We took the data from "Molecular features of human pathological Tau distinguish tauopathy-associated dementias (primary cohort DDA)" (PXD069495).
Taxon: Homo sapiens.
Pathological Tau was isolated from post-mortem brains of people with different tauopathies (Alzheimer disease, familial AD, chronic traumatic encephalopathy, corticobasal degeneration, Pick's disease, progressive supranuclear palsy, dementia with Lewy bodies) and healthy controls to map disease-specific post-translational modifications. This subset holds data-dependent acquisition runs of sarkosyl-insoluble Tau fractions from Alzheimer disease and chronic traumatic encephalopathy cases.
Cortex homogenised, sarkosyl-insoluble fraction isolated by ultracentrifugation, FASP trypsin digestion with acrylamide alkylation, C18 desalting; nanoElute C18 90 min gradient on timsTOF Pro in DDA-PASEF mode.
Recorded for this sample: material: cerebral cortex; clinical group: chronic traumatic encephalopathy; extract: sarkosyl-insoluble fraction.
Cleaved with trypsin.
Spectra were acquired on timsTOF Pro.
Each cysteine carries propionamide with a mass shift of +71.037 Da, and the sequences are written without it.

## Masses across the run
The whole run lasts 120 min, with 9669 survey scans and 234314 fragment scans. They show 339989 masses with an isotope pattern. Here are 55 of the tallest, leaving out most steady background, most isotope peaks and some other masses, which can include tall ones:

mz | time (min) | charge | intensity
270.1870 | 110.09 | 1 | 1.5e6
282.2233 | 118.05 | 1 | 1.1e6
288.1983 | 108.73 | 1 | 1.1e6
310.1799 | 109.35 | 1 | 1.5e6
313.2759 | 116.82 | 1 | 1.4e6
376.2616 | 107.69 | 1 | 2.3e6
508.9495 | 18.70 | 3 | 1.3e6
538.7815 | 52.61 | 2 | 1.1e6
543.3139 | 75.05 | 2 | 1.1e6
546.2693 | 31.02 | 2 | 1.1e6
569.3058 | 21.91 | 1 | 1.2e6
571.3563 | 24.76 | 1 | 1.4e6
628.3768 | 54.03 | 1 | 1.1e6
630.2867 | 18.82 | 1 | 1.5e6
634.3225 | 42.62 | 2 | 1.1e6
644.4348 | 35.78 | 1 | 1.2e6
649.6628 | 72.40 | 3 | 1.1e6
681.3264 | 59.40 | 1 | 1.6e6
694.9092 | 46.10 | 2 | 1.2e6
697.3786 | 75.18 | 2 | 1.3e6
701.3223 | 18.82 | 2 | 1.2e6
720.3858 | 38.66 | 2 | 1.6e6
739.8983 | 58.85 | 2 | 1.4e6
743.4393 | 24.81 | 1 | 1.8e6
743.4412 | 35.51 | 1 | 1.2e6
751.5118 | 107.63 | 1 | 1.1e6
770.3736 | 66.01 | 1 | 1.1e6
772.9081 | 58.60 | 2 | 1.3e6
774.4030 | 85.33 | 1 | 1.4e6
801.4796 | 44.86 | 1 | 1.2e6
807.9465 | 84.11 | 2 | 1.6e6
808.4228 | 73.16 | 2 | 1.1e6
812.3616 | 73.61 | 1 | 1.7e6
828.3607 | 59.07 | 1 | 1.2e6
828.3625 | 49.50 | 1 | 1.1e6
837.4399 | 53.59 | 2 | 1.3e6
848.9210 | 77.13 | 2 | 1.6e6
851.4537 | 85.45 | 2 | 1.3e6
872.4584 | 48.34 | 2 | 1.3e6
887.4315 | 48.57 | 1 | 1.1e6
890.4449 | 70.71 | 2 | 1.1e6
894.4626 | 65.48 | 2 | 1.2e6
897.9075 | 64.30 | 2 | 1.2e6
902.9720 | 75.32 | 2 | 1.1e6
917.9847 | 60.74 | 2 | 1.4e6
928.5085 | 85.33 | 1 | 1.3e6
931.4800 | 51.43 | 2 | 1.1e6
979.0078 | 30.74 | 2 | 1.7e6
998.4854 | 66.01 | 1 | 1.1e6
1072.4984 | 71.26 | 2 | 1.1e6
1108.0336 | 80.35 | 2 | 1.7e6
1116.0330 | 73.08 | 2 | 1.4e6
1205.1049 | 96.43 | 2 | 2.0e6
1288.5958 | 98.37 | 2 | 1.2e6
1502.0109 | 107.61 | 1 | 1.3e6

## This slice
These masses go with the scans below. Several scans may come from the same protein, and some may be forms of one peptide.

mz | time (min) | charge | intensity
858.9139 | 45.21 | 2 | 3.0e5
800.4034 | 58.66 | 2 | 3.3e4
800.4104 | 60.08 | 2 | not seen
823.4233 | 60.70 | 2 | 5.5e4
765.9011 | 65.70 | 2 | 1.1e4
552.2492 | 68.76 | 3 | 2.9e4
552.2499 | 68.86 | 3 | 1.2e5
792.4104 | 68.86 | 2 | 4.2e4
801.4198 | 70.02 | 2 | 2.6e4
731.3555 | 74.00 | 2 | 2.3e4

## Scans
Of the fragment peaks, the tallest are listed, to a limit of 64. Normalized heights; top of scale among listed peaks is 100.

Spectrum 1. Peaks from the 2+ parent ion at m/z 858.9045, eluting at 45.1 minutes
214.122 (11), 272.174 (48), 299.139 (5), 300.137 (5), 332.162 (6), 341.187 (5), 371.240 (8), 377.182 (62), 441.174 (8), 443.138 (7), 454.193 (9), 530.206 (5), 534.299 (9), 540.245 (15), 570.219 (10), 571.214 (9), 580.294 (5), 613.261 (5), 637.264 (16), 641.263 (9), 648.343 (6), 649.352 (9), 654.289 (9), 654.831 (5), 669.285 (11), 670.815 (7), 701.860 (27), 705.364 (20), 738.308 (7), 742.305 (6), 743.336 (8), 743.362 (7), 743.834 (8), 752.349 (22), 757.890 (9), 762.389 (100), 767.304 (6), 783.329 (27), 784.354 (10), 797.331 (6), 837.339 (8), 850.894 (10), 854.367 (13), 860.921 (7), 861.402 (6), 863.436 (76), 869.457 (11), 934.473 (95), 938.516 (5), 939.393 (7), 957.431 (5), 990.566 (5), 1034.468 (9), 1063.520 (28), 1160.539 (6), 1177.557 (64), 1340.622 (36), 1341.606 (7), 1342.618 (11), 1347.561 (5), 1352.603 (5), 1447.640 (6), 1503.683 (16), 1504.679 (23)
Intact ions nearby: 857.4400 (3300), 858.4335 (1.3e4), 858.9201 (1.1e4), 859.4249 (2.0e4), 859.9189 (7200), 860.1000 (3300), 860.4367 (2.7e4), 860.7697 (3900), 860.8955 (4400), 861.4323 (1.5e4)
Plausible peptides:
1. NVYYNEATGGNYVPR [almost certain]
From: Tubulin beta-4A chain (TUBB4A, P04350)
Peak identities:
762.389	y7
934.473	y9
863.436	y8
1177.557	y11
377.182	b3
272.174	y2
1340.622	y12
1063.520	y10
783.329	b6
1504.679	y13+i
752.349	y13(2+)
705.364	y6
1503.683	y13
637.264	b5-17
540.245	b4
854.367	b7
214.122	b2
570.219	internal-YYNE
654.289	b5
534.299	y4
441.174	internal-YYN
371.240	y3
837.339	b7-17
743.336	y13-18(2+)
743.834	y13-17(2+)
670.815	y12(2+)
648.343	y5
1160.539	y11-17

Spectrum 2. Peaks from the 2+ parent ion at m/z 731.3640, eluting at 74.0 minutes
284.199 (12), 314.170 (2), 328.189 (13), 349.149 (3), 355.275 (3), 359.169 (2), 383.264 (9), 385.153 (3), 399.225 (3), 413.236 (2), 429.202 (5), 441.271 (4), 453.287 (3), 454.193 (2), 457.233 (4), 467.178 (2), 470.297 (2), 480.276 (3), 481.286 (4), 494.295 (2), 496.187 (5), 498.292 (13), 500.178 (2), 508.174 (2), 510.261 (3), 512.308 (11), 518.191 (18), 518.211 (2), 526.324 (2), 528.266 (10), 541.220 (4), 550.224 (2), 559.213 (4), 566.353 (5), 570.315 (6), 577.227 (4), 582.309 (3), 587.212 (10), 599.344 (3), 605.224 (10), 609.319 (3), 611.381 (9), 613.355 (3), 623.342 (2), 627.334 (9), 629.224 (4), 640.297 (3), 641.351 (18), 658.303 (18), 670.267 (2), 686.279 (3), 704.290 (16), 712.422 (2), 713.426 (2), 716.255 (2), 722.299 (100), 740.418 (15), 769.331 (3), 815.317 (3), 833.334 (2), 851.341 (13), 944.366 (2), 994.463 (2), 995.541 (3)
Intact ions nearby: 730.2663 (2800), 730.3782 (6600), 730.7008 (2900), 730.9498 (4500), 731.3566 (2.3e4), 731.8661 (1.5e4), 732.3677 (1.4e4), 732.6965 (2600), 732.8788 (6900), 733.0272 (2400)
Plausible peptides:
1. AVLVDLEPGTM(+15.99)DSV [highly likely]
From: Tubulin beta-4A chain (TUBB4A, P04350) (or a close relative)
Peak identities:
722.299	y7
658.303	y7-64
518.191	internal-PGTM(+15.99)D
704.290	y7-18
740.418	b7
851.341	y8
498.292	b5
328.189	internal-LVD
284.199	b3
605.224	internal-PGTM(+15.99)DS
611.381	b6
383.264	b4
441.271	internal-LVDL
480.276	b5-18
995.541	b10
467.178	y4
470.297	a5
833.334	y8-18
550.224	y5-18
712.422	a7

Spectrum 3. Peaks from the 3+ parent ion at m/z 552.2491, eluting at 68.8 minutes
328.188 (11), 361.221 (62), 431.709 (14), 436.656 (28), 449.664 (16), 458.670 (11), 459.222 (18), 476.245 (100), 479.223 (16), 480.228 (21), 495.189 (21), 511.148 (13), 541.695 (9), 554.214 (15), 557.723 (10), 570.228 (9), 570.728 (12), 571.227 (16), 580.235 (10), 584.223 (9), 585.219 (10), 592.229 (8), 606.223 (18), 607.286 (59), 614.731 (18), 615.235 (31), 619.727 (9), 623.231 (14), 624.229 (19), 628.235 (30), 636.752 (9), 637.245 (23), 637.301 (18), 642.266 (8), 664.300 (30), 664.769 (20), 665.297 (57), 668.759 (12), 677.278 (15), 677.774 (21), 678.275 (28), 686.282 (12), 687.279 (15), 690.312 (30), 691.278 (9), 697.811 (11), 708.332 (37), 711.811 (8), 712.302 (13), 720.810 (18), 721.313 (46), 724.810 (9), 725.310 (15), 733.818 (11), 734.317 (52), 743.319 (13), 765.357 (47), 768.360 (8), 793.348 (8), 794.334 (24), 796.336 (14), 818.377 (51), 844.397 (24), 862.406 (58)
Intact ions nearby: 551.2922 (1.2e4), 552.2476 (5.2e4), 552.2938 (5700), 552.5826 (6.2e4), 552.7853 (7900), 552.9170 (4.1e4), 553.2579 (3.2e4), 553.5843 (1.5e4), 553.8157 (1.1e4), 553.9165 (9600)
Plausible peptides:
1. AVLVDLEPGTMDSVR and an iron(III) ion in place of three protons (+52.911 Da), position not fixed by the fragments [highly likely]
From: Tubulin beta-4A chain (TUBB4A, P04350) (or a close relative)
Peak identities:
476.245	y4
361.221	y3
607.286	y5
862.406	y8
734.317	y13-17(2+)
765.357	y7
708.332	y6
664.300	b6
628.235	y11-17(2+)
690.312	y6-18
678.275	y12-17(2+)+i
844.397	y8-18
677.774	y12-17(2+)
459.222	y4-17
677.278	y12-18(2+)
431.709	y8(2+)
686.282	y12(2+)
733.818	y13-18(2+)
636.752	y11(2+)

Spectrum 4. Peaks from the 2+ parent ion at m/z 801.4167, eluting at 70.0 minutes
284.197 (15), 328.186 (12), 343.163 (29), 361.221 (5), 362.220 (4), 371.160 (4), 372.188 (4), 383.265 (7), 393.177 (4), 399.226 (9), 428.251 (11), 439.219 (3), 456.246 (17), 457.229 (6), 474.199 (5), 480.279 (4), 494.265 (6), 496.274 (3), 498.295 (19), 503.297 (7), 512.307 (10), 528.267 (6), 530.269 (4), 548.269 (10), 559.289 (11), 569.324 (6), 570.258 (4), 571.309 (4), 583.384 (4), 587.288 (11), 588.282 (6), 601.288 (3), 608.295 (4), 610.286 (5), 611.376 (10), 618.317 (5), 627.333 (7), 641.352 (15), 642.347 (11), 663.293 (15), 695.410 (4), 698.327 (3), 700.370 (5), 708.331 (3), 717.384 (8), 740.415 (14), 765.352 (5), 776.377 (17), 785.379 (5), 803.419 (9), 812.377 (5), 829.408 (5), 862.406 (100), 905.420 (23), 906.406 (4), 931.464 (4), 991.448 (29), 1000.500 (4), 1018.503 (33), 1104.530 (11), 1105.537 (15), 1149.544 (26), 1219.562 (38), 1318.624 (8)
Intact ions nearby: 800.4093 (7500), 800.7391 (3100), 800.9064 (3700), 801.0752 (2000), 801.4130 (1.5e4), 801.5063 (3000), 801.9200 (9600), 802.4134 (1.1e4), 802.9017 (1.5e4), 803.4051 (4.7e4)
Against scan 3, this peptide measures about 52.91 Da lighter. Shared peaks include that scan's y3, y6, y7 and y8. Moved by the same mass, divided by the ion's charge: that scan's y11(2+) to 610.286.
Plausible peptides:
1. AVLVDLEPGTMDSVR [almost certain]
From: Tubulin beta-4A chain (TUBB4A, P04350) (or a close relative)
Peak identities:
862.406	y8
1219.562	y11
991.448	y9
498.295	b5
284.197	b3
740.415	b7
328.186	internal-LVD
1104.530	y10
611.376	b6
1318.624	y12
383.265	b4
457.229	internal-VDLE
610.286	y11(2+)
765.352	y7
361.221	y3
583.384	a6
480.279	b5-18
601.288	y11-18(2+)
708.331	y6

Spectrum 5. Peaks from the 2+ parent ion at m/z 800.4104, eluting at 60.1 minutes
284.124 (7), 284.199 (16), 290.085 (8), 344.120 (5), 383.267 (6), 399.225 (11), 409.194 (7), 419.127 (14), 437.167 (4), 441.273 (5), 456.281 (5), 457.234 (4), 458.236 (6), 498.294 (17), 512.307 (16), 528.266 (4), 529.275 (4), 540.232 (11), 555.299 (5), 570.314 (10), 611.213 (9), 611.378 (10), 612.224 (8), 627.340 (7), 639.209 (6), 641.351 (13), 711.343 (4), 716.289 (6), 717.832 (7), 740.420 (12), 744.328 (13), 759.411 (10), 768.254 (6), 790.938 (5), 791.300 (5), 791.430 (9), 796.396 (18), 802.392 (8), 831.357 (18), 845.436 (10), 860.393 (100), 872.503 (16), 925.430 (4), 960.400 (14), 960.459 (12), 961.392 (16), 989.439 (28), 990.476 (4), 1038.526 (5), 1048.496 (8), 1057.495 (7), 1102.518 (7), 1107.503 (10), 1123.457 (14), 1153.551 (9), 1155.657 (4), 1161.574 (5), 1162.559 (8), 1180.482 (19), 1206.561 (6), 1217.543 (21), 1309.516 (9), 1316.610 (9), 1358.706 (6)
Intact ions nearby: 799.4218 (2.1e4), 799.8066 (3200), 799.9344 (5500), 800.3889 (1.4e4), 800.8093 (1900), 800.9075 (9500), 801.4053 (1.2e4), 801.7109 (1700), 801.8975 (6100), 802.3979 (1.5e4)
Plausible peptides:
1. AVLVDLEP(+15.99)GTMD(-18.01)SVR [less likely]
2. AVLVDLEPGTM(+15.99)DS(-18.01)VR [less likely]
3. AVLVDLEPGTM(+15.99)D(-18.01)SVR [less likely]
From: Tubulin beta-4A chain (TUBB4A, P04350) (or a close relative), if the peptide is right
Peak identities (first sequence):
860.393	y8
989.439	y9
1217.543	y11
498.294	b5
284.199	b3
740.420	b7
611.378	b6
1316.610	y12
1102.518	y10
284.124	internal-D(-18.01)SV
383.267	b4
458.236	y4
441.273	internal-LVDL
457.234	internal-VDLE

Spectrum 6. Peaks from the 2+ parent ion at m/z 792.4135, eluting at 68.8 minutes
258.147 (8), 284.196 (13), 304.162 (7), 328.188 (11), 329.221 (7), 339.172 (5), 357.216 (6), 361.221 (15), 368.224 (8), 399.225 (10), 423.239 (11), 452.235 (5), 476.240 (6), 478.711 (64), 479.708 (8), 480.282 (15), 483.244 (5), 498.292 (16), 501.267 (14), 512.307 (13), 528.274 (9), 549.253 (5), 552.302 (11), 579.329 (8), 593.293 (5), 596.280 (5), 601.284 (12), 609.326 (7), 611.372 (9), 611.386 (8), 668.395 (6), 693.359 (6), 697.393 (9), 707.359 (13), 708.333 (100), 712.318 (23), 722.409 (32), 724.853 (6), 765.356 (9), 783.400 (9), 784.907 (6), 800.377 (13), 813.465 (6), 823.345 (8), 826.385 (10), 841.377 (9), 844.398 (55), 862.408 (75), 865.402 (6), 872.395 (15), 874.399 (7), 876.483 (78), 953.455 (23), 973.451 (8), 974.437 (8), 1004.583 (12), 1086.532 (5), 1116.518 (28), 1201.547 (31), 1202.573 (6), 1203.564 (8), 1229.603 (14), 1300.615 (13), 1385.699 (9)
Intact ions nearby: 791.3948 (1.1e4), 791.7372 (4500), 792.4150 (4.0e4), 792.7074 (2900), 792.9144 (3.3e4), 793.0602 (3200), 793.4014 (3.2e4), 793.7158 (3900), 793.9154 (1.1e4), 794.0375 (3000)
Relative to scan 4, the neutral mass is about 18.01 Da lighter. Recurring here: that scan's b3, b5, b6, y3, y6, y7 and y8. Shifted by that mass, divided by the ion's charge: that scan's b7 to 722.409, y9 to 973.451, y10 to 1086.532, y11 to 1201.547, y11(2+) to 601.284.
Plausible peptides:
1. AVLVDLE(-18.01)PGTMDSVR [more likely than not]
2. AVLVDLEPGT(-18.01)MDSVR [less likely]
From: Tubulin beta-4A chain (TUBB4A, P04350) (or a close relative)
Peak identities (first sequence):
708.333	y6
876.483	b9
862.408	y8
478.711	y9-17(2+)
844.398	y8-18
722.409	b7
1201.547	y11
498.292	b5
480.282	b5-18
361.221	y3
707.359	y13(2+)
1300.615	y12
284.196	b3
601.284	y11(2+)
328.188	internal-LVD
765.356	y7
611.372	b6
783.400	p-18(2+)
973.451	y9
476.240	y4
1086.532	y10

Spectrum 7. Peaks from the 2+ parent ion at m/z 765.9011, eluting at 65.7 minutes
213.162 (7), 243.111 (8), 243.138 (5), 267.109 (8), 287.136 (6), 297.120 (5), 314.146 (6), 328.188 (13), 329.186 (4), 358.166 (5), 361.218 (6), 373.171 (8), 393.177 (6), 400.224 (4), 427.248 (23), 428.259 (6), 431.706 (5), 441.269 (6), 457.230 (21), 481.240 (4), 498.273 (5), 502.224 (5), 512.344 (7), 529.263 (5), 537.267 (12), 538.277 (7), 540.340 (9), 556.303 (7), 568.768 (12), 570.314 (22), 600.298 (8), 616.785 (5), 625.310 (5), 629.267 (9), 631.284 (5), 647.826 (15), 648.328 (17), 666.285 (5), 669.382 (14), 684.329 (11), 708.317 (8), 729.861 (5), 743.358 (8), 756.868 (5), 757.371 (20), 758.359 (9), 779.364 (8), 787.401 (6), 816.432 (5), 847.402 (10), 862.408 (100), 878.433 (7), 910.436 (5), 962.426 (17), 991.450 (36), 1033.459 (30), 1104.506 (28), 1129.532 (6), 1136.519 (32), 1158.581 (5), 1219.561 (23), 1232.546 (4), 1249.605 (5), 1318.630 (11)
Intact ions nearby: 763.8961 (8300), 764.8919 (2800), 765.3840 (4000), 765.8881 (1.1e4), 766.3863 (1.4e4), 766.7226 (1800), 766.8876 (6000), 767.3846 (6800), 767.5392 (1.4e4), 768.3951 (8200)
Against scan 4, this peptide measures about 71.03 Da lighter. Shared peaks include that scan's y3, y8, y9, y11 and y12. Moved by the same mass: that scan's b3 to 213.162 (b2 here), b6 to 540.340 (b5 here), b7 to 669.382 (b6 here).
Plausible peptides:
1. VLVDLEPGTMDSVR [highly likely]
From: Tubulin beta-4A chain (TUBB4A, P04350) (or a close relative)
Peak identities:
862.408	y8
991.450	y9
1219.561	y11
457.230	internal-VDLE
669.382	b6
328.188	internal-LVD
1318.630	y12
540.340	b5
512.344	a5
213.162	b2
441.269	internal-LVDL
361.218	y3
431.706	y8(2+)

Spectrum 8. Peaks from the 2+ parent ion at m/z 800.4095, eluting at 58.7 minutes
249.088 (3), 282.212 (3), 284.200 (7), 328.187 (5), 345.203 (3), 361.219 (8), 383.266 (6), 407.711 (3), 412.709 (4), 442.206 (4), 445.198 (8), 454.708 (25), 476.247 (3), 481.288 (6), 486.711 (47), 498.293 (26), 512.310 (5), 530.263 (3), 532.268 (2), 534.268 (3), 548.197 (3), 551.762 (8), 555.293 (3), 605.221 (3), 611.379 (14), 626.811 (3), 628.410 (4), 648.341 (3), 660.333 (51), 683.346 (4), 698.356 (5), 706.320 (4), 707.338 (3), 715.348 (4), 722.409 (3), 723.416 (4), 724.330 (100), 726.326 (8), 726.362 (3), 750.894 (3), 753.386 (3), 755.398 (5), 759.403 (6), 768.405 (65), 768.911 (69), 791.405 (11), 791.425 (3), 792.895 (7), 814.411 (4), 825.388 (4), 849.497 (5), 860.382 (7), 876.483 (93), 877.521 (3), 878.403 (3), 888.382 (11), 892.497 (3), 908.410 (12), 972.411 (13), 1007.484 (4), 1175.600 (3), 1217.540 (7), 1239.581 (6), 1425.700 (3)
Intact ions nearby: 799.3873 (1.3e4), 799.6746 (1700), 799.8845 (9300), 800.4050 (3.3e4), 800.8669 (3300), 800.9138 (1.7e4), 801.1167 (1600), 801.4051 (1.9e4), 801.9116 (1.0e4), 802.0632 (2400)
Plausible peptides:
1. AVLVDLEPGT(-18.01)M(+15.99)DSVR [about even]
2. AVLVDLE(-18.01)PGTM(+15.99)DSVR [less likely]
3. AVLVDLE(-18.01)P(+15.99)GTMDSVR [less likely]
From: Tubulin beta-4A chain (TUBB4A, P04350) (or a close relative)
Peak identities (first sequence):
876.483	b9-18
768.911	p-64(2+)+i
768.405	p-64(2+)
486.711	y9-17(2+)
498.293	b5
611.379	b6
972.411	y9-17
791.405	p-18(2+)
361.219	y3
551.762	y10(2+)
860.382	y8
1217.540	y11
284.200	b3
383.266	b4
1239.581	b12
328.187	internal-LVD
706.320	y6
715.348	y13(2+)
1175.600	b12-64
476.247	y4
1425.700	b14
722.409	b7-18

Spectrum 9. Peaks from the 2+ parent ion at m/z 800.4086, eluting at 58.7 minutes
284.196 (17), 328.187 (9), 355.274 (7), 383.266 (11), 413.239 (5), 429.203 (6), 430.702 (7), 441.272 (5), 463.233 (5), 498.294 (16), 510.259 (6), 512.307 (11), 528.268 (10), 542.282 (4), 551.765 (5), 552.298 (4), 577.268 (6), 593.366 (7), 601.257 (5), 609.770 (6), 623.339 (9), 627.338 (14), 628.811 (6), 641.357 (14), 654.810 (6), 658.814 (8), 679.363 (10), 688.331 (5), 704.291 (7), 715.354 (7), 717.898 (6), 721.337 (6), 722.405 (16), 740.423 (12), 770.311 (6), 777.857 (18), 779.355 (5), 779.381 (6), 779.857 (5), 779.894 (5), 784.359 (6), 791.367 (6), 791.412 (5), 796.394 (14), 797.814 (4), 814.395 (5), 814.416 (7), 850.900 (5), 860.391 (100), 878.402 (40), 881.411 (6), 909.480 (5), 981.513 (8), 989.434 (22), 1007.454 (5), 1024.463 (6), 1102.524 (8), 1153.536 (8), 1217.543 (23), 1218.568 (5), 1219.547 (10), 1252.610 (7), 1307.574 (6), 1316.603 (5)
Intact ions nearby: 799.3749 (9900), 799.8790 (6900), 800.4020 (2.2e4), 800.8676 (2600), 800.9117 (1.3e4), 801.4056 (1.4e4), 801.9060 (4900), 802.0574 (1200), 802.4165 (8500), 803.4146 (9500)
Plausible peptides:
1. AVLVDLEPGT(-18.01)M(+15.99)DSVR [less likely]
2. AVLVDLEP(+15.99)GTMD(-18.01)SVR [less likely]
3. AVLVDLEPGTM(+15.99)DS(-18.01)VR [less likely]
4. AVLVDLEPGTM(+15.99)D(-18.01)SVR [less likely]
From: Tubulin beta-4A chain (TUBB4A, P04350) (or a close relative), if the peptide is right
Peak identities (first sequence):
860.391	y8
1217.543	y11
989.434	y9
284.196	b3
722.405	b7-18
498.294	b5
796.394	y8-64
740.423	b7
383.266	b4
328.187	internal-LVD
1102.524	y10
658.814	y12(2+)
355.274	a4
715.354	y13(2+)
430.702	y8(2+)
593.366	b6-18
1252.610	y12-64
441.272	internal-LVDL
1316.603	y12
551.765	y10(2+)
791.412	p-18(2+)

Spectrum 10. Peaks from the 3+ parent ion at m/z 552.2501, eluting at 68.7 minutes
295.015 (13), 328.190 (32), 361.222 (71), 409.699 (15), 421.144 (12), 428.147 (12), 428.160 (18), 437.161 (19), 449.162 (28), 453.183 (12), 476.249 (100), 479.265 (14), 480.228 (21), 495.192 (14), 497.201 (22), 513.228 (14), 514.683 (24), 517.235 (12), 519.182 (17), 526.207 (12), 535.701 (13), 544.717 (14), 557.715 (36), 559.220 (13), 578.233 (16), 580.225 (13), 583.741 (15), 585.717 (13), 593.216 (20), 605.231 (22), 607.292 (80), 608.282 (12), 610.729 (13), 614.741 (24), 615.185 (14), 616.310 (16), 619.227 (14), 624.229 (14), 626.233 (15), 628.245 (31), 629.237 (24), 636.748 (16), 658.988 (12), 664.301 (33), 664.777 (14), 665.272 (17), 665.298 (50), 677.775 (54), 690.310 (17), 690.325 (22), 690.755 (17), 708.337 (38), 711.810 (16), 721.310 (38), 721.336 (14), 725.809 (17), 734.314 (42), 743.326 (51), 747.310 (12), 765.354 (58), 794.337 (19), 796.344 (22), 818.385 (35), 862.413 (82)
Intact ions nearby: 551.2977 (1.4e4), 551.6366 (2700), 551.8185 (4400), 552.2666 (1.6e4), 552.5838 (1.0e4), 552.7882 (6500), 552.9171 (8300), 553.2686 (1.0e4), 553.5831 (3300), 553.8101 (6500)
The same precursor as scan 3 and at about the same time. Recurring here: that scan's b6, y3, y4, y5, y6, y7, y8 and y11(2+).
Plausible peptides:
1. AVLVDLEPGTMDSVR + an iron(III) ion in place of three protons (+52.911 Da) (site open) [highly likely]
From: Tubulin beta-4A chain (TUBB4A, P04350) (or a close relative)
Peak identities:
476.249	y4
862.413	y8
607.292	y5
361.222	y3
765.354	y7
677.775	y12-17(2+)
734.314	y13-17(2+)
708.337	y6
664.301	b6
690.325	y6-18
636.748	y11(2+)

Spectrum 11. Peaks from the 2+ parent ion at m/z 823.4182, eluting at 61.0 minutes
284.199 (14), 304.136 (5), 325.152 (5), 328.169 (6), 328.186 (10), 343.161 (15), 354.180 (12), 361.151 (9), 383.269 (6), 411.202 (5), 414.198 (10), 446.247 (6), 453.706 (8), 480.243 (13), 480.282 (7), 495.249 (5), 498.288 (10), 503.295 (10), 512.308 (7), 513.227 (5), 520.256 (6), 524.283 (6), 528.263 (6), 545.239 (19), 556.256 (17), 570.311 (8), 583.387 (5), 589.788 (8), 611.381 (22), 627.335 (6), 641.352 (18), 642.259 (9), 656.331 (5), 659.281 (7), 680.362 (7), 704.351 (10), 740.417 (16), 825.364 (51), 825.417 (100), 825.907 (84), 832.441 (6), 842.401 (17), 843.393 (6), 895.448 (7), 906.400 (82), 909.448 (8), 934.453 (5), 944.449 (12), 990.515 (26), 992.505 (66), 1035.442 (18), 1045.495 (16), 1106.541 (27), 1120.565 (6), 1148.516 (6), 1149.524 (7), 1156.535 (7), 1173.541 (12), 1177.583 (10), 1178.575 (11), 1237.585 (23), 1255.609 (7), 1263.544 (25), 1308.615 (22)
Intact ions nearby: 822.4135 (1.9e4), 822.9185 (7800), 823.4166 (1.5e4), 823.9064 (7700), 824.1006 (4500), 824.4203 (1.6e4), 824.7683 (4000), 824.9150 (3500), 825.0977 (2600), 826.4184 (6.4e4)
Plausible peptides:
1. AVLVDLEPGTM(+15.99)DS(+27.99)VR [less likely]
2. AVLVDLEP(+15.99)GT(+27.99)MDSVR [less likely]
3. AVLVDLEPGT(+27.99)M(+15.99)DSVR [less likely]
From: Tubulin beta-4A chain (TUBB4A, P04350) (or a close relative), if the peptide is right
Peak identities (first sequence):
906.400	y8
1263.544	y11
611.381	b6
1035.442	y9
842.401	y8-64
740.417	b7
284.199	b3
328.186	internal-LVD
498.288	b5
453.706	y8(2+)
1149.524	y10+i
480.282	b5-18
1148.516	y10
383.269	b4

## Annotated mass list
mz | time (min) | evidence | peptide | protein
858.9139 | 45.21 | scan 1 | NVYYNEATGGNYVPR | TUBB4A
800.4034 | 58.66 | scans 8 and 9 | AVLVDLEPGT(-18.01)M(+15.99)DSVR (site uncertain) | TUBB4A (or a close relative)
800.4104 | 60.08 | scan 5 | AVLVDLEP(+15.99)GTMD(-18.01)SVR (only a guess) | TUBB4A (or a close relative), if the peptide is right
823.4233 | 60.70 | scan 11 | AVLVDLEPGTM(+15.99)DS(+27.99)VR (only a guess) | TUBB4A (or a close relative), if the peptide is right
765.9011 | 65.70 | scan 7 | VLVDLEPGTMDSVR | TUBB4A (or a close relative)
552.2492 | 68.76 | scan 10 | AVLVDLEPGTMDSVR, carrying an iron(III) ion in place of three protons (+52.911 Da) at an undetermined site | TUBB4A (or a close relative)
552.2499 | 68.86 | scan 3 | AVLVDLEPGTMDSVR and an iron(III) ion in place of three protons (+52.911 Da), position not fixed by the fragments | TUBB4A (or a close relative)
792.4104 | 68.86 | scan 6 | AVLVDLE(-18.01)PGTMDSVR (site uncertain) | TUBB4A (or a close relative)
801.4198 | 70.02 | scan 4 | AVLVDLEPGTMDSVR | TUBB4A (or a close relative)
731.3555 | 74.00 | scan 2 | AVLVDLEPGTM(+15.99)DSV | TUBB4A (or a close relative)

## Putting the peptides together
- Scans 1, 2, 3, 4, 6, 7, 8 and 10: 4 peptides of Tubulin beta-4A chain (TUBB4A, P04350). These scans cover residues 48-77 of its 444 residues. 3 of the peptides could also come from a close relative. Scans 5, 9 and 11 may belong here too.